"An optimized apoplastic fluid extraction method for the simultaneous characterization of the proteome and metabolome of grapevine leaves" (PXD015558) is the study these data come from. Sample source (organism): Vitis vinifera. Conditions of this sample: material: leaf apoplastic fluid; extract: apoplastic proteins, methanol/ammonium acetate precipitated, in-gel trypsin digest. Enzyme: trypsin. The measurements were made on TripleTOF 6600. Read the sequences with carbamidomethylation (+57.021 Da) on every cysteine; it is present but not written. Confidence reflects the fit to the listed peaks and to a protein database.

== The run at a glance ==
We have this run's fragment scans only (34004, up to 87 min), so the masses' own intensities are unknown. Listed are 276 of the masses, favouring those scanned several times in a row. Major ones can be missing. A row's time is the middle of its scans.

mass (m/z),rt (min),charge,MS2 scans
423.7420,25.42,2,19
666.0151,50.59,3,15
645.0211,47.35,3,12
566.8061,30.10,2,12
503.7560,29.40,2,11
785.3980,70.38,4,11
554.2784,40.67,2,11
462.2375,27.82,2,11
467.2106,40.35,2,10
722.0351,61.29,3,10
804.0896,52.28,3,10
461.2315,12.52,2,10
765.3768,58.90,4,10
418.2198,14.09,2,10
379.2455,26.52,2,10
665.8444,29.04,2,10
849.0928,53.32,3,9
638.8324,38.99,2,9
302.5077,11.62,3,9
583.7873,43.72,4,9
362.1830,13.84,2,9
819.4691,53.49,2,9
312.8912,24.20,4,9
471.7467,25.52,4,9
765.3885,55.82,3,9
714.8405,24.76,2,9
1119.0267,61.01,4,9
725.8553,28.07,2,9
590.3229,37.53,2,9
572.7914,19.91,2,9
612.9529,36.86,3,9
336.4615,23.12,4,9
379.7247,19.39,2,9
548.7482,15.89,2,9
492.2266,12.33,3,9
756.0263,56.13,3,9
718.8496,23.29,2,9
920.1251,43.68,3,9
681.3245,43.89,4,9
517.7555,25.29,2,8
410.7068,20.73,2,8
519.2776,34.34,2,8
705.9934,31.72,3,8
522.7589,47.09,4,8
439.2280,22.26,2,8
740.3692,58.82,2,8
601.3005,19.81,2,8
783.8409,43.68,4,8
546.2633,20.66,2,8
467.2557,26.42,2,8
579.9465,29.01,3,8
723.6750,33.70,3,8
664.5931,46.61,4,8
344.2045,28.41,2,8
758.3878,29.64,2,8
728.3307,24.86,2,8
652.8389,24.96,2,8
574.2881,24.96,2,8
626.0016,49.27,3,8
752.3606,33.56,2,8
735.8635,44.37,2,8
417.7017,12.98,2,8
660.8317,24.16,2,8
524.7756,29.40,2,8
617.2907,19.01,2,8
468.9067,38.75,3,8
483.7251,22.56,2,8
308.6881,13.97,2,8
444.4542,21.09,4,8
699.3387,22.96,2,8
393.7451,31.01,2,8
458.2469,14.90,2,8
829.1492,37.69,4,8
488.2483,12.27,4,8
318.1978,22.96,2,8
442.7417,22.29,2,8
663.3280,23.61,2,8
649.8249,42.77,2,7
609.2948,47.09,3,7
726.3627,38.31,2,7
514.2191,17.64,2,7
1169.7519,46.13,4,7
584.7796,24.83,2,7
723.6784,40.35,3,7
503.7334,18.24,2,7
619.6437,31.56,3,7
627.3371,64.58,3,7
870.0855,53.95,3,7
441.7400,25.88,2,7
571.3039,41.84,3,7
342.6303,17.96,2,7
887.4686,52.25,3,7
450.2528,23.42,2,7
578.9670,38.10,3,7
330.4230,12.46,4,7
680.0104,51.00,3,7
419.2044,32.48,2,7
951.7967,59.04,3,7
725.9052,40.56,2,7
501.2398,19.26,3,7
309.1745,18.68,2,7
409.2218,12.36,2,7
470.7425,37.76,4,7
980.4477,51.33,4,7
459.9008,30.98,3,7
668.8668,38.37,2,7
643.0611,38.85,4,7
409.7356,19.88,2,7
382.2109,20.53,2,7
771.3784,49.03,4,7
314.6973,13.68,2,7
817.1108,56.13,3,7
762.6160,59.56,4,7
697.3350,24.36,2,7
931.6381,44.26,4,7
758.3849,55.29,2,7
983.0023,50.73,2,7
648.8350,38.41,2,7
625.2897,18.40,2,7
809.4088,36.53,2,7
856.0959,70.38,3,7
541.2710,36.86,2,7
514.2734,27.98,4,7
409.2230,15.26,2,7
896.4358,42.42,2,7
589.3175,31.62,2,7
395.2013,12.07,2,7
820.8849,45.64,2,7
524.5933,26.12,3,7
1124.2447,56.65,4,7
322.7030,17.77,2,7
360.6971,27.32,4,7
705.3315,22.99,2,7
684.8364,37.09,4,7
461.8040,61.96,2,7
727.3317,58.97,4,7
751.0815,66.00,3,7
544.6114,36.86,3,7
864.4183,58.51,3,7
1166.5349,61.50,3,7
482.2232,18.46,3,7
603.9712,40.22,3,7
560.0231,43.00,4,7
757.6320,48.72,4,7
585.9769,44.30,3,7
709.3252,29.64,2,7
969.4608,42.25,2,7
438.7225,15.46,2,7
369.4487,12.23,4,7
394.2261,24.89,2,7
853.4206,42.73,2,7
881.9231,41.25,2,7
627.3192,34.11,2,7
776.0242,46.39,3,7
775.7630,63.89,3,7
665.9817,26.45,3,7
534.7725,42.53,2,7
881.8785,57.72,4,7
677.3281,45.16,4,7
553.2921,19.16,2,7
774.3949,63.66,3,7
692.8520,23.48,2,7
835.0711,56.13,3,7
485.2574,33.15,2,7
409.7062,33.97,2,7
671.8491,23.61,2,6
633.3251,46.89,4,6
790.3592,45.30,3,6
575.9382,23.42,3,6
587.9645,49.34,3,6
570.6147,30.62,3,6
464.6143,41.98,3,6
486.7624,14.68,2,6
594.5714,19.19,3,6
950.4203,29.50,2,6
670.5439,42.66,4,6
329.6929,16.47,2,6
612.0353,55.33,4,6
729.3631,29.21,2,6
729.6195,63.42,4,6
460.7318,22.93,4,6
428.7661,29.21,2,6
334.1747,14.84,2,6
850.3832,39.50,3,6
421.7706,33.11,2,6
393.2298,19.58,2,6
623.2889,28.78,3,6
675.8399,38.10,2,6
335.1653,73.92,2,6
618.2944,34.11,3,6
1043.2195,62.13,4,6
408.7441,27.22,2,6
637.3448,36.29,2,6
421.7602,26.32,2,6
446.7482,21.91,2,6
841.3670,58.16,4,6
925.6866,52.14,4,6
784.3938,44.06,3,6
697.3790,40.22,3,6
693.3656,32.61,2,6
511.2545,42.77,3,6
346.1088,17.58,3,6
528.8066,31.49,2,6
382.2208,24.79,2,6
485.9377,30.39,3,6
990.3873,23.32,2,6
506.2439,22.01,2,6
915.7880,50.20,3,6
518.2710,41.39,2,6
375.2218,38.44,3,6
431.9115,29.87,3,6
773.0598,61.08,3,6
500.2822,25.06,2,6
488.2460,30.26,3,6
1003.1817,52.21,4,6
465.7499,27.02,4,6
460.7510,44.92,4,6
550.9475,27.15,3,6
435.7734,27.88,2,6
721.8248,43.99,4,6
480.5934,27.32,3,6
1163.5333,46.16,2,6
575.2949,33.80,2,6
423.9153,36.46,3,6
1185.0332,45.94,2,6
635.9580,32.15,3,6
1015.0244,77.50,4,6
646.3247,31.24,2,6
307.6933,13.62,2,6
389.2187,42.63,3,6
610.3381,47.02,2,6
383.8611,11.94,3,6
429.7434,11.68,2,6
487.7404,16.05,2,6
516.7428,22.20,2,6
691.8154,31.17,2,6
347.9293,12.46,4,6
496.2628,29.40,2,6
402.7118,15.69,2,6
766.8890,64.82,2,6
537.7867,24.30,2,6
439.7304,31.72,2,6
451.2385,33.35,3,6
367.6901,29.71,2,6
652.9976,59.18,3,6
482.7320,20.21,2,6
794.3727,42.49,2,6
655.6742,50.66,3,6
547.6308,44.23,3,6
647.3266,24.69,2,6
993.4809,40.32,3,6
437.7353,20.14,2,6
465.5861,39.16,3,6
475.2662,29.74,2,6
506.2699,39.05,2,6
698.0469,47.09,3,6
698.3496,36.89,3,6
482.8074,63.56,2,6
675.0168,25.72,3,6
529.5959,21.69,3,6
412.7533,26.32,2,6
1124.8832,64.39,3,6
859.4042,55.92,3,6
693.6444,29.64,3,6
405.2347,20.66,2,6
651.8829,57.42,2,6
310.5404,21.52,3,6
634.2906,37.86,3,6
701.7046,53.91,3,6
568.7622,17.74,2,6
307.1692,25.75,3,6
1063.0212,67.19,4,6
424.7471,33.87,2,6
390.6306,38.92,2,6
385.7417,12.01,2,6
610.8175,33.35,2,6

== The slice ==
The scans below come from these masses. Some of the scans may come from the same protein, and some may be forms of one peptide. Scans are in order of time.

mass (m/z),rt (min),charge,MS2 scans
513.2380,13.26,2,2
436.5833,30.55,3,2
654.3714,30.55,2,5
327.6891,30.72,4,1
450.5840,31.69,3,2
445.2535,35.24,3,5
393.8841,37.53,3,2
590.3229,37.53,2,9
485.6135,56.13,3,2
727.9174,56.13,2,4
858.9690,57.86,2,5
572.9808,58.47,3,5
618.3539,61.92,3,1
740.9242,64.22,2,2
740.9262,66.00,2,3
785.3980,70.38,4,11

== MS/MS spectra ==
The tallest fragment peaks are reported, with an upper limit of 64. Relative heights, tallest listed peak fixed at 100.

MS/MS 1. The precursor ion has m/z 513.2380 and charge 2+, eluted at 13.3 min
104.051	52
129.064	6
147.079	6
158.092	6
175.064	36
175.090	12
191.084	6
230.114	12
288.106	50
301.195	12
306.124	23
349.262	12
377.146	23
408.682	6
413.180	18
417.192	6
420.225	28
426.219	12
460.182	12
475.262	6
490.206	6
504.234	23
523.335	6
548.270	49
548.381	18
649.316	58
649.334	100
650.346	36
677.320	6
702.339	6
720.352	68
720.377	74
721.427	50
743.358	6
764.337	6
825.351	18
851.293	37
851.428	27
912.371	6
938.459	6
Leading candidate: SSMATQASSR, probability 0.99
What each peak is:
104.051	52	M immonium
129.064	6	n/a
147.079	6	a2
158.092	6	y1-NH3
175.064	36	b2
175.090	12	n/a
191.084	6	n/a
230.114	12	int(TQ)
288.106	50	b3-H2O
301.195	12	n/a
306.124	23	b3
349.262	12	n/a
377.146	23	b4
408.682	6	n/a
413.180	18	n/a
417.192	6	y8-H2O++
420.225	28	y4
426.219	12	y8++
460.182	12	b5-H2O
475.262	6	n/a
490.206	6	n/a
504.234	23	parent-H2O++
523.335	6	n/a
548.270	49	y5
548.381	18	n/a
649.316	58	n/a
649.334	100	y6
650.346	36	y6 isotope
677.320	6	b7
702.339	6	y7-H2O
720.352	68	y7
720.377	74	n/a
721.427	50	n/a
743.358	6	n/a
764.337	6	b8
825.351	18	n/a
851.293	37	n/a
851.428	27	y8
912.371	6	n/a
938.459	6	y9

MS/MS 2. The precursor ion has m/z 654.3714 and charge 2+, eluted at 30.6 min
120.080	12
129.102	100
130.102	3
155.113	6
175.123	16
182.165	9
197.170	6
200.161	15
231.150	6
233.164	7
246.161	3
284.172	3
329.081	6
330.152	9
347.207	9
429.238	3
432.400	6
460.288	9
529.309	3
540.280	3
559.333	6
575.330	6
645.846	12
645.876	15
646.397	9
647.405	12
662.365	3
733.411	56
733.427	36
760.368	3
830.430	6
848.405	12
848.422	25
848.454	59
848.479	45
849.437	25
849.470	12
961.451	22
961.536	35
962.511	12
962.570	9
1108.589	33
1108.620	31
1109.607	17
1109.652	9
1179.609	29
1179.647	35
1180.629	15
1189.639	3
Leading candidate: KAFIDSSITVAR, probability 0.99
What each peak is:
120.080	12	F immonium
129.102	100	n/a
130.102	3	n/a
155.113	6	n/a
175.123	16	y1
182.165	9	n/a
197.170	6	n/a
200.161	15	n/a
231.150	6	n/a
233.164	7	n/a
246.161	3	y2
284.172	3	n/a
329.081	6	n/a
330.152	9	n/a
347.207	9	b3
429.238	3	y4-NH3
432.400	6	n/a
460.288	9	b4
529.309	3	n/a
540.280	3	n/a
559.333	6	n/a
575.330	6	b5
645.846	12	parent-NH3++
645.876	15	n/a
646.397	9	y6
647.405	12	n/a
662.365	3	b6
733.411	56	n/a
733.427	36	y7
760.368	3	n/a
830.430	6	y8-H2O
848.405	12	n/a
848.422	25	n/a
848.454	59	y8
848.479	45	n/a
849.437	25	n/a
849.470	12	y8 isotope
961.451	22	n/a
961.536	35	y9
962.511	12	n/a
962.570	9	n/a
1108.589	33	y10
1108.620	31	n/a
1109.607	17	y10 isotope
1109.652	9	n/a
1179.609	29	n/a
1179.647	35	y11
1180.629	15	n/a
1189.639	3	n/a

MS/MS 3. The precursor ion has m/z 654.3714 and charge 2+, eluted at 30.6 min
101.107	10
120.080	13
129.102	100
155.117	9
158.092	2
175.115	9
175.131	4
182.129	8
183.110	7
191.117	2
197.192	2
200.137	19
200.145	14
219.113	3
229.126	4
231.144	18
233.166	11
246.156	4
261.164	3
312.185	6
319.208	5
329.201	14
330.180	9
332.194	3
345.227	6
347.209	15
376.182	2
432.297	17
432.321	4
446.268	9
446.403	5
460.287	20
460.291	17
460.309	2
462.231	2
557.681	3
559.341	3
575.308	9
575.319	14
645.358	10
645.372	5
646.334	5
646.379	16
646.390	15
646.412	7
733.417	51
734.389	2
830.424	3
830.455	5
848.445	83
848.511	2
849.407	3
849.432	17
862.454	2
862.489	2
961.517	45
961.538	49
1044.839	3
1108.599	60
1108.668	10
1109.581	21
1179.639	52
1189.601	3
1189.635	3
The same precursor as scan 2 and at about the same time. Recurring here: scan 2's b5, y2, y6, y7, y8, y9, y10 and y11.
Leading candidate: KAFIDSSITVAR, probability 0.99
What each peak is:
101.107	10	a1
120.080	13	F immonium
129.102	100	n/a
155.117	9	n/a
158.092	2	y1-NH3
175.115	9	y1
175.131	4	n/a
182.129	8	b2-H2O
183.110	7	b2-NH3
191.117	2	int(AF-CO)
197.192	2	n/a
200.137	19	b2
200.145	14	n/a
219.113	3	int(AF)
229.126	4	y2-NH3
231.144	18	n/a
233.166	11	int(FI-CO)
246.156	4	y2
261.164	3	int(FI)
312.185	6	n/a
319.208	5	a3
329.201	14	b3-H2O
330.180	9	b3-NH3
332.194	3	int(AFI)
345.227	6	y3
347.209	15	b3
376.182	2	int(FID)
432.297	17	a4
432.321	4	n/a
446.268	9	y4
446.403	5	n/a
460.287	20	n/a
460.291	17	b4
460.309	2	n/a
462.231	2	n/a
557.681	3	n/a
559.341	3	y5
575.308	9	n/a
575.319	14	b5
645.358	10	parent-H2O++
645.372	5	n/a
646.334	5	n/a
646.379	16	n/a
646.390	15	y6
646.412	7	n/a
733.417	51	y7
734.389	2	n/a
830.424	3	y8-H2O
830.455	5	n/a
848.445	83	y8
848.511	2	n/a
849.407	3	n/a
849.432	17	n/a
862.454	2	b8
862.489	2	n/a
961.517	45	n/a
961.538	49	y9
1044.839	3	n/a
1108.599	60	y10
1108.668	10	n/a
1109.581	21	n/a
1179.639	52	y11
1189.601	3	n/a
1189.635	3	n/a

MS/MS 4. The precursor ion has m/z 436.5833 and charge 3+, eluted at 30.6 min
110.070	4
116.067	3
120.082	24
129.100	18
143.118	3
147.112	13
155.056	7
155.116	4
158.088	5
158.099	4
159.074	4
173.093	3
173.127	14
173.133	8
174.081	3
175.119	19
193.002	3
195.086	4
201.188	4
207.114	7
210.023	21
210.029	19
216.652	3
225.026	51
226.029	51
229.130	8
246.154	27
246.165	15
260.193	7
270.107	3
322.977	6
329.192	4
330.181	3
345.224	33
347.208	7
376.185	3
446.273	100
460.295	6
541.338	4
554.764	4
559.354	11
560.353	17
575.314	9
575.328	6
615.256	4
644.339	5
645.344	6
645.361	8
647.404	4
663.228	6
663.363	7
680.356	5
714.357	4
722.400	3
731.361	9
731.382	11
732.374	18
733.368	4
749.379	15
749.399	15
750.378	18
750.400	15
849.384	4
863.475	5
The same neutral mass as scan 2, in a different charge state and at about the same time. Shared peaks include that scan's b3, b4, y1 and y2.
Leading candidate: KAFIDSSITVAR, probability 0.99
What each peak is:
110.070	4	n/a
116.067	3	n/a
120.082	24	F immonium
129.100	18	n/a
143.118	3	n/a
147.112	13	n/a
155.056	7	n/a
155.116	4	n/a
158.088	5	y1-NH3
158.099	4	n/a
159.074	4	n/a
173.093	3	n/a
173.127	14	n/a
173.133	8	n/a
174.081	3	n/a
175.119	19	y1
193.002	3	n/a
195.086	4	n/a
201.188	4	n/a
207.114	7	n/a
210.023	21	n/a
210.029	19	n/a
216.652	3	n/a
225.026	51	n/a
226.029	51	n/a
229.130	8	y2-NH3
246.154	27	y2
246.165	15	n/a
260.193	7	n/a
270.107	3	n/a
322.977	6	n/a
329.192	4	b3-H2O
330.181	3	b3-NH3
345.224	33	y3
347.208	7	b3
376.185	3	int(FID)
446.273	100	y4
460.295	6	b4
541.338	4	y5-H2O
554.764	4	n/a
559.354	11	y5
560.353	17	n/a
575.314	9	b5
575.328	6	n/a
615.256	4	n/a
644.339	5	b6-H2O
645.344	6	n/a
645.361	8	n/a
647.404	4	n/a
663.228	6	n/a
663.363	7	n/a
680.356	5	n/a
714.357	4	n/a
722.400	3	n/a
731.361	9	n/a
731.382	11	b7-H2O
732.374	18	n/a
733.368	4	n/a
749.379	15	b7
749.399	15	n/a
750.378	18	n/a
750.400	15	n/a
849.384	4	n/a
863.475	5	n/a

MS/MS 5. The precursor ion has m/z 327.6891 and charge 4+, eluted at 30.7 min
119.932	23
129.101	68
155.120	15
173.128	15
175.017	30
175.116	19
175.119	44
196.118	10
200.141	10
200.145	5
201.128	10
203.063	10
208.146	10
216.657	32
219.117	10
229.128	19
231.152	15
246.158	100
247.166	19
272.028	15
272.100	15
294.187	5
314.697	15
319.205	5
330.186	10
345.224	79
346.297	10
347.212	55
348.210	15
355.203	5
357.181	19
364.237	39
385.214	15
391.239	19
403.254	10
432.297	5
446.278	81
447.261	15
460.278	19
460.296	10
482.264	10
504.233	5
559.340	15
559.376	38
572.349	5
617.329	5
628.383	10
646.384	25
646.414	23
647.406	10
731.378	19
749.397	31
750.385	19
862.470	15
Same neutral mass as scan 4, at another charge and at about the same time. Recurring here: scan 4's b3, b4, y1, y2, y3 and y4.
Leading candidate: KAFIDSSITVAR, probability 0.99
What each peak is:
119.932	23	n/a
129.101	68	n/a
155.120	15	n/a
173.128	15	int(SI-CO)
175.017	30	n/a
175.116	19	n/a
175.119	44	y1
196.118	10	n/a
200.141	10	b2
200.145	5	n/a
201.128	10	int(SI)
203.063	10	n/a
208.146	10	n/a
216.657	32	n/a
219.117	10	int(AF)
229.128	19	y2-NH3
231.152	15	n/a
246.158	100	y2
247.166	19	y2 isotope
272.028	15	n/a
272.100	15	n/a
294.187	5	n/a
314.697	15	y6-H2O++
319.205	5	n/a
330.186	10	b3-NH3
345.224	79	y3
346.297	10	n/a
347.212	55	b3
348.210	15	b3 isotope
355.203	5	n/a
357.181	19	n/a
364.237	39	n/a
385.214	15	n/a
391.239	19	n/a
403.254	10	n/a
432.297	5	a4
446.278	81	y4
447.261	15	n/a
460.278	19	n/a
460.296	10	b4
482.264	10	b9++
504.233	5	n/a
559.340	15	n/a
559.376	38	y5
572.349	5	n/a
617.329	5	n/a
628.383	10	y6-H2O
646.384	25	y6
646.414	23	n/a
647.406	10	n/a
731.378	19	b7-H2O
749.397	31	b7
750.385	19	n/a
862.470	15	b8

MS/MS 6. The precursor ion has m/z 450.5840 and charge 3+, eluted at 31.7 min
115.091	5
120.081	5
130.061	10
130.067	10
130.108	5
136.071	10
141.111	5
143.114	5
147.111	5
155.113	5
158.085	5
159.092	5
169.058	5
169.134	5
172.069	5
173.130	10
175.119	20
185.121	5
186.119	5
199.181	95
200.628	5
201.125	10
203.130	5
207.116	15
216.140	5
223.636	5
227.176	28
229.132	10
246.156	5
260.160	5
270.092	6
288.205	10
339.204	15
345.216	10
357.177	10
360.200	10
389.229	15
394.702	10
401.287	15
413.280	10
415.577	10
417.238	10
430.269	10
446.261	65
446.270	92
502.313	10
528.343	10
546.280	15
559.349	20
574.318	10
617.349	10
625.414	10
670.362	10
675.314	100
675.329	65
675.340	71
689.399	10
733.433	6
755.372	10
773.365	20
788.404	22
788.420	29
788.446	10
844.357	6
Relative to scan 2, the neutral mass is about 42.00 Da heavier. The peaks in common include scan 2's y1, y2 and y7.
Leading candidate: [+42.0106]-KAFIDSSITVAR, probability 0.70; K[+42.0106]AFIDSSITVAR, probability 0.05
Positional isomers that this scan does not fully resolve.
What each peak is, taking the likeliest candidate:
115.091	5	n/a
120.081	5	F immonium
130.061	10	n/a
130.067	10	n/a
130.108	5	n/a
136.071	10	n/a
141.111	5	n/a
143.114	5	a1
147.111	5	n/a
155.113	5	n/a
158.085	5	n/a
159.092	5	n/a
169.058	5	n/a
169.134	5	n/a
172.069	5	n/a
173.130	10	n/a
175.119	20	y1
185.121	5	n/a
186.119	5	n/a
199.181	95	n/a
200.628	5	n/a
201.125	10	n/a
203.130	5	n/a
207.116	15	n/a
216.140	5	n/a
223.636	5	y4++
227.176	28	n/a
229.132	10	y2-NH3
246.156	5	y2
260.160	5	n/a
270.092	6	n/a
288.205	10	n/a
339.204	15	n/a
345.216	10	y3
357.177	10	n/a
360.200	10	n/a
389.229	15	b3
394.702	10	n/a
401.287	15	n/a
413.280	10	n/a
415.577	10	n/a
417.238	10	n/a
430.269	10	n/a
446.261	65	n/a
446.270	92	y4
502.313	10	b4
528.343	10	n/a
546.280	15	y10-NH3++
559.349	20	y5
574.318	10	n/a
617.349	10	b5
625.414	10	n/a
670.362	10	n/a
675.314	100	n/a
675.329	65	n/a
675.340	71	n/a
689.399	10	n/a
733.433	6	y7
755.372	10	n/a
773.365	20	b7-H2O
788.404	22	n/a
788.420	29	n/a
788.446	10	n/a
844.357	6	n/a

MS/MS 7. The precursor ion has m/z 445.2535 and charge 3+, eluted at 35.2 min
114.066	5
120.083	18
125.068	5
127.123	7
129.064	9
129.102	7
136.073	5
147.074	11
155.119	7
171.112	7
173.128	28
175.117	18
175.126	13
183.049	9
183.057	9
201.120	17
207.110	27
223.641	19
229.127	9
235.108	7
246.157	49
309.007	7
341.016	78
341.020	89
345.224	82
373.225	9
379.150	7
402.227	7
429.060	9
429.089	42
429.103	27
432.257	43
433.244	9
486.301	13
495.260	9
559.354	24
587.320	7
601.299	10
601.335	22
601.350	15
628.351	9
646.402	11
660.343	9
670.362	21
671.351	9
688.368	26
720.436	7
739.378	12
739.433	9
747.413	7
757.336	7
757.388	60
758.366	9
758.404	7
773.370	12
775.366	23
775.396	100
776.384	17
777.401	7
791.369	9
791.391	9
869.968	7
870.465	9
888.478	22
Compared with scan 2, this peptide measures about 26.01 Da heavier. Recurring here: that scan's y1, y2 and y6. Moved by the same mass: that scan's b3 to 373.23, b4 to 486.30, b5 to 601.34, b6 to 688.37.
Leading candidate: [+26.0157]-KAFIDSSITVAR, probability 0.60
What each peak is:
114.066	5	n/a
120.083	18	F immonium
125.068	5	n/a
127.123	7	a1
129.064	9	n/a
129.102	7	n/a
136.073	5	n/a
147.074	11	n/a
155.119	7	b1
171.112	7	int(VA)
173.128	28	int(SI-CO)
175.117	18	y1
175.126	13	n/a
183.049	9	n/a
183.057	9	n/a
201.120	17	int(SI)
207.110	27	n/a
223.641	19	y4++
229.127	9	y2-NH3
235.108	7	n/a
246.157	49	y2
309.007	7	n/a
341.016	78	n/a
341.020	89	n/a
345.224	82	y3
373.225	9	b3
379.150	7	n/a
402.227	7	n/a
429.060	9	n/a
429.089	42	n/a
429.103	27	n/a
432.257	43	n/a
433.244	9	n/a
486.301	13	b4
495.260	9	b9++
559.354	24	y5
587.320	7	n/a
601.299	10	n/a
601.335	22	b5
601.350	15	n/a
628.351	9	n/a
646.402	11	y6
660.343	9	n/a
670.362	21	b6-H2O
671.351	9	b6-NH3
688.368	26	b6
720.436	7	n/a
739.378	12	n/a
739.433	9	n/a
747.413	7	a7
757.336	7	n/a
757.388	60	b7-H2O
758.366	9	b7-NH3
758.404	7	b7-H2O isotope
773.370	12	n/a
775.366	23	n/a
775.396	100	b7
776.384	17	n/a
777.401	7	n/a
791.369	9	n/a
791.391	9	n/a
869.968	7	n/a
870.465	9	b8-H2O
888.478	22	b8

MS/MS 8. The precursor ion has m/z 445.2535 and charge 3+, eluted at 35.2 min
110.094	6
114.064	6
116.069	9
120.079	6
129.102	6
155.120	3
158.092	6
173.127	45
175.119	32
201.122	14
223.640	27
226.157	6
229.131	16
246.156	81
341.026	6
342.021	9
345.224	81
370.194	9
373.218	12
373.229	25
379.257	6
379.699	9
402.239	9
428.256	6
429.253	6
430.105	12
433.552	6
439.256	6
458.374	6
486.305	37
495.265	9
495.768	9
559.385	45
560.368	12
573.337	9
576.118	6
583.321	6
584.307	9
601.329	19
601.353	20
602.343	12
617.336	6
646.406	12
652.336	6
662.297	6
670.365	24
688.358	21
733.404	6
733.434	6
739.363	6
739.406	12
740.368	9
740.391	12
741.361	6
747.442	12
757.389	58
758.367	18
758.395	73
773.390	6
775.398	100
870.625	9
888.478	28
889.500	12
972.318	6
Relative to scan 2, the neutral mass is about 26.01 Da heavier. Shared peaks include scan 2's y1, y2, y6 and y7. Shifted by that mass: that scan's b3 to 373.22, b4 to 486.31, b5 to 601.33, b6 to 688.36.
Leading candidate: [+26.0157]-KAFIDSSITVAR, probability 0.60
What each peak is:
110.094	6	n/a
114.064	6	n/a
116.069	9	n/a
120.079	6	F immonium
129.102	6	n/a
155.120	3	b1
158.092	6	y1-NH3
173.127	45	int(SI-CO)
175.119	32	y1
201.122	14	int(SI)
223.640	27	y4++
226.157	6	b2
229.131	16	y2-NH3
246.156	81	y2
341.026	6	n/a
342.021	9	n/a
345.224	81	y3
370.194	9	n/a
373.218	12	b3
373.229	25	n/a
379.257	6	n/a
379.699	9	b7-NH3++
402.239	9	n/a
428.256	6	y4-H2O
429.253	6	y4-NH3
430.105	12	n/a
433.552	6	n/a
439.256	6	parent-H2O+++
458.374	6	n/a
486.305	37	b4
495.265	9	b9++
495.768	9	b9++ isotope
559.385	45	n/a
560.368	12	n/a
573.337	9	a5
576.118	6	n/a
583.321	6	b5-H2O
584.307	9	b5-NH3
601.329	19	b5
601.353	20	n/a
602.343	12	b5 isotope
617.336	6	n/a
646.406	12	y6
652.336	6	n/a
662.297	6	n/a
670.365	24	b6-H2O
688.358	21	b6
733.404	6	n/a
733.434	6	y7
739.363	6	n/a
739.406	12	n/a
740.368	9	n/a
740.391	12	n/a
741.361	6	n/a
747.442	12	n/a
757.389	58	b7-H2O
758.367	18	b7-NH3
758.395	73	n/a
773.390	6	n/a
775.398	100	b7
870.625	9	n/a
888.478	28	b8
889.500	12	n/a
972.318	6	n/a

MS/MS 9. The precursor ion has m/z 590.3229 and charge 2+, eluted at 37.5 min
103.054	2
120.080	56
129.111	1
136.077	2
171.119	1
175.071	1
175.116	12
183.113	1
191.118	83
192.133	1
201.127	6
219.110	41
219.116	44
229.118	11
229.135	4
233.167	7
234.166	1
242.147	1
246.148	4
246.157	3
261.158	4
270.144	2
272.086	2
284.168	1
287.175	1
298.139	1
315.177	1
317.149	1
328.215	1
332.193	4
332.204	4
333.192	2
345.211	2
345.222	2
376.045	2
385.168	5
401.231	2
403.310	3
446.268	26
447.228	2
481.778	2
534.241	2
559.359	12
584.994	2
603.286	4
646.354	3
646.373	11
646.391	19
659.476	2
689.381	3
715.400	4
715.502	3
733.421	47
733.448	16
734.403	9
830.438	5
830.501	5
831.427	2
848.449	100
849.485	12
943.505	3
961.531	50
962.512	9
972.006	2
Compared with scan 5, this peptide measures about 128.10 Da lighter. Shared peaks include that scan's y1, y2, y3, y4 and y6. Moved by the same mass: scan 5's b3 to 219.11 (b2 here), b4 to 332.19 (b3 here).
Leading candidate: AFIDSSITVAR, probability 0.99
What each peak is:
103.054	2	n/a
120.080	56	F immonium
129.111	1	R immonium
136.077	2	n/a
171.119	1	n/a
175.071	1	int(SS)
175.116	12	y1
183.113	1	int(SI-H2O)
191.118	83	a2
192.133	1	n/a
201.127	6	int(SI)
219.110	41	b2
219.116	44	n/a
229.118	11	int(ID)
229.135	4	y2-NH3
233.167	7	int(FI-CO)
234.166	1	int(FI-CO) isotope
242.147	1	n/a
246.148	4	n/a
246.157	3	y2
261.158	4	int(FI)
270.144	2	n/a
272.086	2	n/a
284.168	1	n/a
287.175	1	n/a
298.139	1	n/a
315.177	1	y6-NH3++
317.149	1	n/a
328.215	1	n/a
332.193	4	b3
332.204	4	n/a
333.192	2	b3 isotope
345.211	2	n/a
345.222	2	y3
376.045	2	n/a
385.168	5	n/a
401.231	2	n/a
403.310	3	n/a
446.268	26	y4
447.228	2	b4
481.778	2	n/a
534.241	2	b5
559.359	12	y5
584.994	2	n/a
603.286	4	b6-H2O
646.354	3	n/a
646.373	11	n/a
646.391	19	y6
659.476	2	n/a
689.381	3	n/a
715.400	4	y7-H2O
715.502	3	n/a
733.421	47	y7
733.448	16	n/a
734.403	9	n/a
830.438	5	y8-H2O
830.501	5	n/a
831.427	2	y8-NH3
848.449	100	y8
849.485	12	n/a
943.505	3	y9-H2O
961.531	50	y9
962.512	9	n/a
972.006	2	n/a

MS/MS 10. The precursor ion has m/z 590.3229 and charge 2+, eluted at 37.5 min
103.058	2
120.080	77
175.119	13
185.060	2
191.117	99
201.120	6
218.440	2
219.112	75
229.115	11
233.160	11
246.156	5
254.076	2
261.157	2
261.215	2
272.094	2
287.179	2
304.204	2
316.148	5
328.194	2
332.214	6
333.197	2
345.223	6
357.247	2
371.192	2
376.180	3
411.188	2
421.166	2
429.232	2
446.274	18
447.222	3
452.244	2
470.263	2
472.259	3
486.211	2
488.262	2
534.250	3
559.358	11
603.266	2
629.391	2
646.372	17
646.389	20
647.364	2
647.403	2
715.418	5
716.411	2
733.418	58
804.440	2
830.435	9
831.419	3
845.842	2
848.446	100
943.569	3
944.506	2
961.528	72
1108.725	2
The same precursor as scan 9 and at about the same time. Recurring here: that scan's y2, y3, y4, y5, y6, y7, y8 and y9.
Leading candidate: AFIDSSITVAR, probability 0.99
What each peak is:
103.058	2	n/a
120.080	77	F immonium
175.119	13	y1
185.060	2	n/a
191.117	99	a2
201.120	6	int(SI)
218.440	2	n/a
219.112	75	b2
229.115	11	int(ID)
233.160	11	n/a
246.156	5	y2
254.076	2	n/a
261.157	2	int(FI)
261.215	2	n/a
272.094	2	n/a
287.179	2	n/a
304.204	2	a3
316.148	5	int(IDS)
328.194	2	y3-NH3
332.214	6	n/a
333.197	2	n/a
345.223	6	y3
357.247	2	n/a
371.192	2	n/a
376.180	3	int(FID)
411.188	2	n/a
421.166	2	n/a
429.232	2	n/a
446.274	18	y4
447.222	3	b4
452.244	2	n/a
470.263	2	n/a
472.259	3	y9-H2O++
486.211	2	n/a
488.262	2	n/a
534.250	3	b5
559.358	11	y5
603.266	2	n/a
629.391	2	n/a
646.372	17	n/a
646.389	20	y6
647.364	2	n/a
647.403	2	y6 isotope
715.418	5	n/a
716.411	2	n/a
733.418	58	y7
804.440	2	n/a
830.435	9	y8-H2O
831.419	3	y8-NH3
845.842	2	n/a
848.446	100	y8
943.569	3	n/a
944.506	2	y9-NH3
961.528	72	y9
1108.725	2	n/a

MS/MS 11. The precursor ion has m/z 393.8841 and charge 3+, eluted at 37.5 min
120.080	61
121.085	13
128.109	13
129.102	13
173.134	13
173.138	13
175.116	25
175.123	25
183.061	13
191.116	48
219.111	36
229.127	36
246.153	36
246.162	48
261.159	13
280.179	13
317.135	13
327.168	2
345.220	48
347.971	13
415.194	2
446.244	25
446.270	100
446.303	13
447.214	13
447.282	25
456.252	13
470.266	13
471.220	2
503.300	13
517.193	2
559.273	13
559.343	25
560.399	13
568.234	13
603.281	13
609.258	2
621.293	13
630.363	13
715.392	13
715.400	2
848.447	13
The same neutral mass as scan 9, at another charge and at about the same time. Shared peaks include scan 9's b2, y1, y2, y3, y4 and y8.
Leading candidate: AFIDSSITVAR, probability 0.99
What each peak is:
120.080	61	F immonium
121.085	13	F immonium isotope
128.109	13	n/a
129.102	13	n/a
173.134	13	n/a
173.138	13	n/a
175.116	25	y1
175.123	25	n/a
183.061	13	n/a
191.116	48	a2
219.111	36	b2
229.127	36	y2-NH3
246.153	36	y2
246.162	48	n/a
261.159	13	int(FI)
280.179	13	y5++
317.135	13	n/a
327.168	2	n/a
345.220	48	y3
347.971	13	n/a
415.194	2	n/a
446.244	25	n/a
446.270	100	y4
446.303	13	n/a
447.214	13	b4
447.282	25	n/a
456.252	13	n/a
470.266	13	n/a
471.220	2	n/a
503.300	13	n/a
517.193	2	n/a
559.273	13	n/a
559.343	25	y5
560.399	13	n/a
568.234	13	n/a
603.281	13	b6-H2O
609.258	2	n/a
621.293	13	b6
630.363	13	n/a
715.392	13	n/a
715.400	2	y7-H2O
848.447	13	y8

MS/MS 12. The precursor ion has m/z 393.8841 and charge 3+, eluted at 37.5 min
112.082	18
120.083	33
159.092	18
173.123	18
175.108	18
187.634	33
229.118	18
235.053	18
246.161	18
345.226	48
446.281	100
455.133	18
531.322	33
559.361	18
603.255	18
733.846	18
The same neutral mass as scan 9, in a different charge state and at about the same time. Shared peaks include scan 9's y2, y3 and y5.
Leading candidate: AFIDSSITVAR, probability 0.90
What each peak is:
112.082	18	n/a
120.083	33	F immonium
159.092	18	n/a
173.123	18	y3++
175.108	18	n/a
187.634	33	n/a
229.118	18	int(ID)
235.053	18	n/a
246.161	18	y2
345.226	48	y3
446.281	100	y4
455.133	18	n/a
531.322	33	n/a
559.361	18	y5
603.255	18	b6-H2O
733.846	18	n/a

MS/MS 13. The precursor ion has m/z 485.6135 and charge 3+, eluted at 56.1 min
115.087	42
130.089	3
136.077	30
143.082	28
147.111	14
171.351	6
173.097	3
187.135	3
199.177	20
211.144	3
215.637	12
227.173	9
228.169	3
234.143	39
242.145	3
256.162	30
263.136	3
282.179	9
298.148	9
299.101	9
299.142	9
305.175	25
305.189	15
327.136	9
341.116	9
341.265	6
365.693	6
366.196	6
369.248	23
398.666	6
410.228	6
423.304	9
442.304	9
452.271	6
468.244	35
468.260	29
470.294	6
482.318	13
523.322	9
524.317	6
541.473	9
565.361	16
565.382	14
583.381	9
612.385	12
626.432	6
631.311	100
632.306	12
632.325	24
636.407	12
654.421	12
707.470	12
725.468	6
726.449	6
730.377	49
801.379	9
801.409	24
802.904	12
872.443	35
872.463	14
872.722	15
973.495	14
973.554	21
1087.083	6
Leading candidate: AALLLTAAVYYASK, probability 0.99
What each peak is:
115.087	42	a2
130.089	3	y1-NH3
136.077	30	Y immonium
143.082	28	b2
147.111	14	y1
171.351	6	n/a
173.097	3	n/a
187.135	3	n/a
199.177	20	int(LL-CO)
211.144	3	n/a
215.637	12	n/a
227.173	9	int(LL)
228.169	3	a3
234.143	39	y2
242.145	3	int(AAV)
256.162	30	b3
263.136	3	int(VY)
282.179	9	n/a
298.148	9	n/a
299.101	9	n/a
299.142	9	int(YY-CO)
305.175	25	n/a
305.189	15	y3
327.136	9	int(YY)
341.116	9	n/a
341.265	6	n/a
365.693	6	y6++
366.196	6	n/a
369.248	23	b4
398.666	6	n/a
410.228	6	n/a
423.304	9	n/a
442.304	9	n/a
452.271	6	n/a
468.244	35	y4
468.260	29	n/a
470.294	6	n/a
482.318	13	b5
523.322	9	n/a
524.317	6	n/a
541.473	9	n/a
565.361	16	b6-H2O
565.382	14	n/a
583.381	9	b6
612.385	12	n/a
626.432	6	n/a
631.311	100	y5
632.306	12	y5 isotope
632.325	24	y5 isotope
636.407	12	b7-H2O
654.421	12	b7
707.470	12	n/a
725.468	6	b8
726.449	6	n/a
730.377	49	y6
801.379	9	n/a
801.409	24	y7
802.904	12	n/a
872.443	35	y8
872.463	14	n/a
872.722	15	n/a
973.495	14	y9
973.554	21	n/a
1087.083	6	n/a

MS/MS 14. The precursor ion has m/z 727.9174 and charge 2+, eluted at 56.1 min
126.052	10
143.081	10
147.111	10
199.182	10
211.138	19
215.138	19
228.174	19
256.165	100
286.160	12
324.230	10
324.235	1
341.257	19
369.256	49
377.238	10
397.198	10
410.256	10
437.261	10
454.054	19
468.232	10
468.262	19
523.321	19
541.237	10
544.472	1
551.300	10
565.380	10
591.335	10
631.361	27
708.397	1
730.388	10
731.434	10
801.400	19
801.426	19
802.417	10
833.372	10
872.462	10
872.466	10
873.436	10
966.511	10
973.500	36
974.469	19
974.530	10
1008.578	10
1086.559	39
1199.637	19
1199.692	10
Same neutral mass as scan 13, at another charge and at about the same time. The peaks in common include that scan's b3, b4, y1, y4, y6, y7, y8 and y9.
Leading candidate: AALLLTAAVYYASK, probability 0.99
What each peak is:
126.052	10	n/a
143.081	10	b2
147.111	10	y1
199.182	10	n/a
211.138	19	n/a
215.138	19	int(LT)
228.174	19	a3
256.165	100	b3
286.160	12	n/a
324.230	10	n/a
324.235	1	n/a
341.257	19	a4
369.256	49	b4
377.238	10	n/a
397.198	10	n/a
410.256	10	n/a
437.261	10	n/a
454.054	19	n/a
468.232	10	y4
468.262	19	n/a
523.321	19	n/a
541.237	10	n/a
544.472	1	n/a
551.300	10	n/a
565.380	10	b6-H2O
591.335	10	y11-H2O++
631.361	27	n/a
708.397	1	n/a
730.388	10	y6
731.434	10	n/a
801.400	19	n/a
801.426	19	y7
802.417	10	y7 isotope
833.372	10	n/a
872.462	10	y8
872.466	10	n/a
873.436	10	n/a
966.511	10	n/a
973.500	36	y9
974.469	19	n/a
974.530	10	n/a
1008.578	10	n/a
1086.559	39	y10
1199.637	19	n/a
1199.692	10	y11

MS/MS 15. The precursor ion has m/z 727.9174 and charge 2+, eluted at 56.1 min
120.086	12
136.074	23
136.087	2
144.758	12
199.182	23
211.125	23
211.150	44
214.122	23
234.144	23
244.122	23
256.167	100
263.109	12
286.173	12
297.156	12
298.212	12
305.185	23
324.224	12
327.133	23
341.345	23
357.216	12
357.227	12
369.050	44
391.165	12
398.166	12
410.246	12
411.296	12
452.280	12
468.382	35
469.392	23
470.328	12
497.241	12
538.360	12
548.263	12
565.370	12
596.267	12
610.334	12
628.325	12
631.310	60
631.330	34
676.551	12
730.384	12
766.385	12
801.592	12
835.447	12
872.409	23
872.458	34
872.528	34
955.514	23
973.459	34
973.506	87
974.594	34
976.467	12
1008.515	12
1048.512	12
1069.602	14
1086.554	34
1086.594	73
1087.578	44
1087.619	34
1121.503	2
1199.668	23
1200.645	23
Same precursor as scan 14 and at about the same time. The peaks in common include that scan's b3, y6, y8, y9 and y11.
Leading candidate: AALLLTAAVYYASK, probability 0.99
What each peak is:
120.086	12	n/a
136.074	23	Y immonium
136.087	2	n/a
144.758	12	n/a
199.182	23	n/a
211.125	23	n/a
211.150	44	n/a
214.122	23	n/a
234.144	23	y2
244.122	23	n/a
256.167	100	b3
263.109	12	n/a
286.173	12	int(LTA)
297.156	12	n/a
298.212	12	int(ALL)
305.185	23	y3
324.224	12	n/a
327.133	23	n/a
341.345	23	n/a
357.216	12	int(LTAA)
357.227	12	n/a
369.050	44	n/a
391.165	12	n/a
398.166	12	n/a
410.246	12	n/a
411.296	12	int(ALLL)
452.280	12	n/a
468.382	35	n/a
469.392	23	n/a
470.328	12	n/a
497.241	12	int(AVYY)
538.360	12	n/a
548.263	12	n/a
565.370	12	b6-H2O
596.267	12	n/a
610.334	12	n/a
628.325	12	n/a
631.310	60	y5
631.330	34	n/a
676.551	12	n/a
730.384	12	y6
766.385	12	n/a
801.592	12	n/a
835.447	12	n/a
872.409	23	n/a
872.458	34	y8
872.528	34	n/a
955.514	23	y9-H2O
973.459	34	n/a
973.506	87	y9
974.594	34	n/a
976.467	12	n/a
1008.515	12	n/a
1048.512	12	n/a
1069.602	14	n/a
1086.554	34	n/a
1086.594	73	y10
1087.578	44	n/a
1087.619	34	n/a
1121.503	2	n/a
1199.668	23	y11
1200.645	23	n/a

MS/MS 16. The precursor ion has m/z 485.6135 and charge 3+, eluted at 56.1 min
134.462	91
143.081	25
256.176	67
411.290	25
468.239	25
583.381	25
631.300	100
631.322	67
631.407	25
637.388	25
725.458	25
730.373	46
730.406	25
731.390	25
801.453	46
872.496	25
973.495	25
The same precursor as scan 13 and at about the same time. Shared peaks include scan 13's b2, b6, b8, y4, y5, y6 and y9.
Leading candidate: AALLLTAAVYYASK, probability 0.90
What each peak is:
134.462	91	n/a
143.081	25	b2
256.176	67	n/a
411.290	25	int(ALLL)
468.239	25	y4
583.381	25	b6
631.300	100	y5
631.322	67	n/a
631.407	25	n/a
637.388	25	n/a
725.458	25	b8
730.373	46	y6
730.406	25	n/a
731.390	25	n/a
801.453	46	n/a
872.496	25	n/a
973.495	25	y9

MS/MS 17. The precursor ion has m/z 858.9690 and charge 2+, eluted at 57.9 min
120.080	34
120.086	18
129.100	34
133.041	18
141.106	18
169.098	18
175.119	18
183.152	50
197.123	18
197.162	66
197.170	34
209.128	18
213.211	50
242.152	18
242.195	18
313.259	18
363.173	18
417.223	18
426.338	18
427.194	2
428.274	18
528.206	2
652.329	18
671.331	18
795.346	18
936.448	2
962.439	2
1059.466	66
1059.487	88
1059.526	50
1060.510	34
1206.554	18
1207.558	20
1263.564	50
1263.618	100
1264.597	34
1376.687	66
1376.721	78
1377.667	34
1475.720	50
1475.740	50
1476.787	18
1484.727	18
Leading candidate: KIVLGFPFYGYAWR, probability 0.95; KLVLGFPFYGYAWR, probability 0.05
I/L variants: identical fragment masses.
What each peak is, taking the likeliest candidate:
120.080	34	F immonium
120.086	18	n/a
129.100	34	n/a
133.041	18	n/a
141.106	18	n/a
169.098	18	n/a
175.119	18	y1
183.152	50	n/a
197.123	18	n/a
197.162	66	n/a
197.170	34	n/a
209.128	18	n/a
213.211	50	n/a
242.152	18	n/a
242.195	18	b2
313.259	18	a3
363.173	18	n/a
417.223	18	n/a
426.338	18	n/a
427.194	2	n/a
428.274	18	n/a
528.206	2	n/a
652.329	18	y5
671.331	18	n/a
795.346	18	n/a
936.448	2	n/a
962.439	2	y7
1059.466	66	n/a
1059.487	88	y8
1059.526	50	n/a
1060.510	34	n/a
1206.554	18	y9
1207.558	20	y9 isotope
1263.564	50	n/a
1263.618	100	y10
1264.597	34	n/a
1376.687	66	y11
1376.721	78	n/a
1377.667	34	n/a
1475.720	50	n/a
1475.740	50	y12
1476.787	18	n/a
1484.727	18	n/a

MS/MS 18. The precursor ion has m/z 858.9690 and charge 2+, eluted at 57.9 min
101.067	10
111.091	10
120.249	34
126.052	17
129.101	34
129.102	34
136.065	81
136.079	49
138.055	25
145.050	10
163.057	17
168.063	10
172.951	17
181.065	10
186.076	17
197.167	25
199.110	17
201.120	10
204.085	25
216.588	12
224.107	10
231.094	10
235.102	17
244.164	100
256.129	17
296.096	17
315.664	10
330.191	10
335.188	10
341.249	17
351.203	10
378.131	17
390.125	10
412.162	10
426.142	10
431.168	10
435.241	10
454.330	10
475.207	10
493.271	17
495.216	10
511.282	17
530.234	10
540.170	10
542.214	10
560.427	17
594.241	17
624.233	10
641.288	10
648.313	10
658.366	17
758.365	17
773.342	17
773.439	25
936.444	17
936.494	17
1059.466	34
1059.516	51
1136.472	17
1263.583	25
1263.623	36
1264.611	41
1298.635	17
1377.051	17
Leading candidate: KIVLGFPFYGYAWR, probability 0.55
What each peak is:
101.067	10	n/a
111.091	10	n/a
120.249	34	n/a
126.052	17	n/a
129.101	34	n/a
129.102	34	n/a
136.065	81	n/a
136.079	49	n/a
138.055	25	n/a
145.050	10	n/a
163.057	17	n/a
168.063	10	n/a
172.951	17	n/a
181.065	10	n/a
186.076	17	n/a
197.167	25	n/a
199.110	17	n/a
201.120	10	n/a
204.085	25	n/a
216.588	12	n/a
224.107	10	n/a
231.094	10	n/a
235.102	17	n/a
244.164	100	n/a
256.129	17	n/a
296.096	17	n/a
315.664	10	n/a
330.191	10	n/a
335.188	10	n/a
341.249	17	b3
351.203	10	n/a
378.131	17	n/a
390.125	10	n/a
412.162	10	n/a
426.142	10	n/a
431.168	10	n/a
435.241	10	n/a
454.330	10	b4
475.207	10	n/a
493.271	17	n/a
495.216	10	n/a
511.282	17	n/a
530.234	10	n/a
540.170	10	n/a
542.214	10	n/a
560.427	17	n/a
594.241	17	n/a
624.233	10	n/a
641.288	10	n/a
648.313	10	n/a
658.366	17	n/a
758.365	17	n/a
773.342	17	n/a
773.439	25	n/a
936.444	17	n/a
936.494	17	n/a
1059.466	34	n/a
1059.516	51	y8
1136.472	17	n/a
1263.583	25	y10
1263.623	36	n/a
1264.611	41	n/a
1298.635	17	n/a
1377.051	17	n/a

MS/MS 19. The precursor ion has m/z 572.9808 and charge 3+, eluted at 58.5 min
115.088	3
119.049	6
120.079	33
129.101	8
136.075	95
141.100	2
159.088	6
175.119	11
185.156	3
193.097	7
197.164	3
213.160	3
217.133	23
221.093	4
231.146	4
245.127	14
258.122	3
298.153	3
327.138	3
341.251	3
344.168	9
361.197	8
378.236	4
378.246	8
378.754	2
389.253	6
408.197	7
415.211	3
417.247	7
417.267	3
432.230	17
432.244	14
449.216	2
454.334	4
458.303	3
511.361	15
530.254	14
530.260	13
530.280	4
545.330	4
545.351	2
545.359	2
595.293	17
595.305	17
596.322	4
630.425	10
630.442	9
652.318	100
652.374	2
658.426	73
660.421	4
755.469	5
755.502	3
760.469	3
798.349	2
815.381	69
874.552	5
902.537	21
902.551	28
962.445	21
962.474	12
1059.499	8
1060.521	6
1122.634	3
The same neutral mass as scan 17, at another charge. The peaks in common include scan 17's y1, y5, y7 and y8.
Leading candidate: KIVLGFPFYGYAWR, probability 0.95; KLVLGFPFYGYAWR, probability 0.05
I/L variants: identical fragment masses.
What each peak is, taking the likeliest candidate:
115.088	3	n/a
119.049	6	n/a
120.079	33	F immonium
129.101	8	n/a
136.075	95	Y immonium
141.100	2	n/a
159.088	6	n/a
175.119	11	y1
185.156	3	n/a
193.097	7	int(YG-CO)
197.164	3	n/a
213.160	3	int(IV)
217.133	23	int(FP-CO)
221.093	4	int(YG)
231.146	4	n/a
245.127	14	int(FP)
258.122	3	int(AW)
298.153	3	y4++
327.138	3	n/a
341.251	3	b3
344.168	9	y2-NH3
361.197	8	y2
378.236	4	n/a
378.246	8	b7++
378.754	2	b7++ isotope
389.253	6	n/a
408.197	7	y6++
415.211	3	y3-NH3
417.247	7	int(VLGF)
417.267	3	n/a
432.230	17	y3
432.244	14	n/a
449.216	2	int(GFPF)
454.334	4	b4
458.303	3	n/a
511.361	15	b5
530.254	14	y8++
530.260	13	n/a
530.280	4	y13+++
545.330	4	n/a
545.351	2	n/a
545.359	2	n/a
595.293	17	y4
595.305	17	n/a
596.322	4	n/a
630.425	10	a6
630.442	9	n/a
652.318	100	y5
652.374	2	n/a
658.426	73	b6
660.421	4	n/a
755.469	5	b7
755.502	3	n/a
760.469	3	n/a
798.349	2	y6-NH3
815.381	69	y6
874.552	5	a8
902.537	21	n/a
902.551	28	b8
962.445	21	y7
962.474	12	n/a
1059.499	8	y8
1060.521	6	n/a
1122.634	3	b10

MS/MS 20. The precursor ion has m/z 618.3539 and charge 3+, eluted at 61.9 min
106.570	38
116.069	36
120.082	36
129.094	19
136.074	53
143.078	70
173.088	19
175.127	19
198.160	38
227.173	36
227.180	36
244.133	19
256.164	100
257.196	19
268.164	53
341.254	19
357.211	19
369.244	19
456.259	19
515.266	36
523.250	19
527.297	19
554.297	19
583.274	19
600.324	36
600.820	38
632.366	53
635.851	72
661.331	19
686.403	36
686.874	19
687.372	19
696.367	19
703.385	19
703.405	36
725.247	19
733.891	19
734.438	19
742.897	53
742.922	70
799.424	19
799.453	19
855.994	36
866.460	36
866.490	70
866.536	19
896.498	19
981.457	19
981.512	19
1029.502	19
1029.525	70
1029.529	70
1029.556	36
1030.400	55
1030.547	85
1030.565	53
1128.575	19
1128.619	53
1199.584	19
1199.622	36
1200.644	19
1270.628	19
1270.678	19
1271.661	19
Against scan 14, the neutral mass is about 398.22 Da heavier. Recurring here: that scan's b2 and b3. Shifted by that mass: scan 14's y4 to 866.46 (y7 here), y6 to 1128.62 (y9 here), y7 to 1199.62 (y10 here), y8 to 1270.68 (y11 here).
Leading candidate: AALLLTAAVYYASKIER, probability 0.99
What each peak is:
106.570	38	n/a
116.069	36	n/a
120.082	36	n/a
129.094	19	n/a
136.074	53	Y immonium
143.078	70	b2
173.088	19	n/a
175.127	19	n/a
198.160	38	n/a
227.173	36	n/a
227.180	36	n/a
244.133	19	n/a
256.164	100	b3
257.196	19	n/a
268.164	53	n/a
341.254	19	a4
357.211	19	int(LTAA)
369.244	19	b4
456.259	19	n/a
515.266	36	y8++
523.250	19	n/a
527.297	19	n/a
554.297	19	n/a
583.274	19	n/a
600.324	36	y10++
600.820	38	y10++ isotope
632.366	53	y5
635.851	72	y11++
661.331	19	n/a
686.403	36	y6-NH3
686.874	19	n/a
687.372	19	n/a
696.367	19	n/a
703.385	19	n/a
703.405	36	y6
725.247	19	n/a
733.891	19	y13-H2O++
734.438	19	n/a
742.897	53	y13++
742.922	70	n/a
799.424	19	n/a
799.453	19	y14++
855.994	36	y15++
866.460	36	y7
866.490	70	n/a
866.536	19	n/a
896.498	19	n/a
981.457	19	n/a
981.512	19	n/a
1029.502	19	n/a
1029.525	70	n/a
1029.529	70	y8
1029.556	36	n/a
1030.400	55	n/a
1030.547	85	y8 isotope
1030.565	53	n/a
1128.575	19	n/a
1128.619	53	y9
1199.584	19	n/a
1199.622	36	y10
1200.644	19	y10 isotope
1270.628	19	n/a
1270.678	19	y11
1271.661	19	y11 isotope

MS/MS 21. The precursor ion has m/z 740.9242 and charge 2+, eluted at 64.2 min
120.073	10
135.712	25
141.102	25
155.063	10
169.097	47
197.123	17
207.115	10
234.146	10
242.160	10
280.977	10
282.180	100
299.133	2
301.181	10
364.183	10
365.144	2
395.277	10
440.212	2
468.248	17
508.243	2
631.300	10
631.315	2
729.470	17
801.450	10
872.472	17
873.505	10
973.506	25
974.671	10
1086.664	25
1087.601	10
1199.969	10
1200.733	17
Relative to scan 14, this peptide measures about 26.01 Da heavier. Recurring here: scan 14's y8 and y9. Moved by the same mass: that scan's b2 to 169.10, b3 to 282.18, b4 to 395.28.
Leading candidate: [+26.0157]-AALLLTAAVYYASK, probability 0.85
What each peak is:
120.073	10	n/a
135.712	25	n/a
141.102	25	a2
155.063	10	n/a
169.097	47	b2
197.123	17	n/a
207.115	10	n/a
234.146	10	y2
242.160	10	n/a
280.977	10	n/a
282.180	100	b3
299.133	2	n/a
301.181	10	n/a
364.183	10	n/a
365.144	2	n/a
395.277	10	b4
440.212	2	n/a
468.248	17	y4
508.243	2	n/a
631.300	10	n/a
631.315	2	y5
729.470	17	n/a
801.450	10	n/a
872.472	17	y8
873.505	10	n/a
973.506	25	y9
974.671	10	n/a
1086.664	25	n/a
1087.601	10	n/a
1199.969	10	n/a
1200.733	17	n/a

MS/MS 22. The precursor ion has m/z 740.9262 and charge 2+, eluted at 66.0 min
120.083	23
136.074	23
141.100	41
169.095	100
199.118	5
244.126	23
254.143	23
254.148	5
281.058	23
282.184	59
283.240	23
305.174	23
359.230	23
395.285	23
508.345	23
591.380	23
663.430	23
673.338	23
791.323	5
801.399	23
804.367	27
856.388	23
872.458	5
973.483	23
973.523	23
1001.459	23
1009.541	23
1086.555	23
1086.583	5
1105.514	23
The same precursor as scan 21, but 2 min later. Recurring here: scan 21's b2, b3, y8 and y9.
Leading candidate: [+26.0157]-AALLLTAAVYYASK, probability 0.85
What each peak is:
120.083	23	n/a
136.074	23	Y immonium
141.100	41	a2
169.095	100	b2
199.118	5	n/a
244.126	23	int(TAA)
254.143	23	n/a
254.148	5	n/a
281.058	23	n/a
282.184	59	b3
283.240	23	n/a
305.174	23	y3
359.230	23	n/a
395.285	23	n/a
508.345	23	b5
591.380	23	b6-H2O
663.430	23	n/a
673.338	23	n/a
791.323	5	n/a
801.399	23	y7
804.367	27	n/a
856.388	23	n/a
872.458	5	y8
973.483	23	y9
973.523	23	n/a
1001.459	23	n/a
1009.541	23	n/a
1086.555	23	n/a
1086.583	5	y10
1105.514	23	n/a

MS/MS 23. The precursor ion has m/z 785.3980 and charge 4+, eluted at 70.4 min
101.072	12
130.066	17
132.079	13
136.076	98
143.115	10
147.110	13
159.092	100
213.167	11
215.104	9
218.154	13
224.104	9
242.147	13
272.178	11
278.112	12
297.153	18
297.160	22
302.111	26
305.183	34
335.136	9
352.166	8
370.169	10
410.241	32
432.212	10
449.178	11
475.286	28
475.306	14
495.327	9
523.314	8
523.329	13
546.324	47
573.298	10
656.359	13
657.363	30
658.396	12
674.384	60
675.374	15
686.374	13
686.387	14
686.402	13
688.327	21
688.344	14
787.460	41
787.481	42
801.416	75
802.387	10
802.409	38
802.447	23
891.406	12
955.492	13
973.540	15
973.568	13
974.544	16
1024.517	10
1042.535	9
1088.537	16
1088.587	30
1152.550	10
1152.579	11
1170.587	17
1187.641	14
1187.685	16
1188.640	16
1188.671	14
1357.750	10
Leading candidate: LPAQLYDPGSQYNGNYGIVDWIQAGLSAK, probability 0.99
What each peak is:
101.072	12	Q immonium
130.066	17	n/a
132.079	13	n/a
136.076	98	Y immonium
143.115	10	n/a
147.110	13	y1
159.092	100	W immonium
213.167	11	n/a
215.104	9	int(VD)
218.154	13	y2
224.104	9	n/a
242.147	13	int(QL)
272.178	11	n/a
278.112	12	int(YN)
297.153	18	n/a
297.160	22	int(PAQ)
302.111	26	int(DW)
305.183	34	y3
335.136	9	int(YNG)
352.166	8	n/a
370.169	10	int(PGSQ)
410.241	32	b4
432.212	10	n/a
449.178	11	int(YNGN)
475.286	28	y5
475.306	14	n/a
495.327	9	a5
523.314	8	n/a
523.329	13	b5
546.324	47	y6
573.298	10	int(PAQLY)
656.359	13	y7-H2O
657.363	30	y7-NH3
658.396	12	a6
674.384	60	y7
675.374	15	n/a
686.374	13	n/a
686.387	14	b6
686.402	13	n/a
688.327	21	int(PAQLYD)
688.344	14	n/a
787.460	41	y8
787.481	42	n/a
801.416	75	b7
802.387	10	n/a
802.409	38	b7 isotope
802.447	23	n/a
891.406	12	n/a
955.492	13	b9
973.540	15	y9
973.568	13	n/a
974.544	16	y9 isotope
1024.517	10	b10-H2O
1042.535	9	b10
1088.537	16	n/a
1088.587	30	y10
1152.550	10	n/a
1152.579	11	b11-H2O
1170.587	17	b11
1187.641	14	y11
1187.685	16	n/a
1188.640	16	y11 isotope
1188.671	14	n/a
1357.750	10	y13

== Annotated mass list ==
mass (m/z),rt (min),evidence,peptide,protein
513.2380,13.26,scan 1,SSMATQASSR,GH18 domain-containing protein (A0ABY9CUI3)
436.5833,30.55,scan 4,KAFIDSSITVAR,GH18 domain-containing protein (A0ABY9CUI3)
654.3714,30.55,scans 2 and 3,KAFIDSSITVAR,GH18 domain-containing protein (A0ABY9CUI3)
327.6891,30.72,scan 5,KAFIDSSITVAR,GH18 domain-containing protein (A0ABY9CUI3)
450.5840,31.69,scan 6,[+42.0106]-KAFIDSSITVAR (uncertain),"GH18 domain-containing protein (A0ABY9CUI3), if the peptide is right"
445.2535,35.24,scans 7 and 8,[+26.0157]-KAFIDSSITVAR (uncertain),"GH18 domain-containing protein (A0ABY9CUI3), if the peptide is right"
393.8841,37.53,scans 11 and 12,AFIDSSITVAR,GH18 domain-containing protein (A0ABY9CUI3)
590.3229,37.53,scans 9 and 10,AFIDSSITVAR,GH18 domain-containing protein (A0ABY9CUI3)
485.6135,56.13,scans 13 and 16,AALLLTAAVYYASK,GH18 domain-containing protein (A0ABY9CUI3)
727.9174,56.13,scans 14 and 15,AALLLTAAVYYASK,GH18 domain-containing protein (A0ABY9CUI3)
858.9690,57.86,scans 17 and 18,KIVLGFPFYGYAWR,GH18 domain-containing protein (A0ABY9CUI3)
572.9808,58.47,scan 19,KIVLGFPFYGYAWR,GH18 domain-containing protein (A0ABY9CUI3)
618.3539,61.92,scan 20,AALLLTAAVYYASKIER,GH18 domain-containing protein (A0ABY9CUI3)
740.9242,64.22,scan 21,[+26.0157]-AALLLTAAVYYASK,GH18 domain-containing protein (A0ABY9CUI3)
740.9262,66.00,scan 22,[+26.0157]-AALLLTAAVYYASK,GH18 domain-containing protein (A0ABY9CUI3)
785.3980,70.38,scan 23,LPAQLYDPGSQYNGNYGIVDWIQAGLSAK,GH18 domain-containing protein (A0ABY9CUI3)

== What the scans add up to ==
- Scans 1, 2, 3, 4, 5, 9, 10, 11, 12, 13, 14, 15, 16, 17, 19, 20, 21, 22 and 23: 7 peptides of GH18 domain-containing protein (VitviT2T_016823, A0ABY9CUI3). These scans cover residues 108-129, 173-189 and 222-264 of its 367 residues. Scans 6, 7, 8 and 18 may belong here too.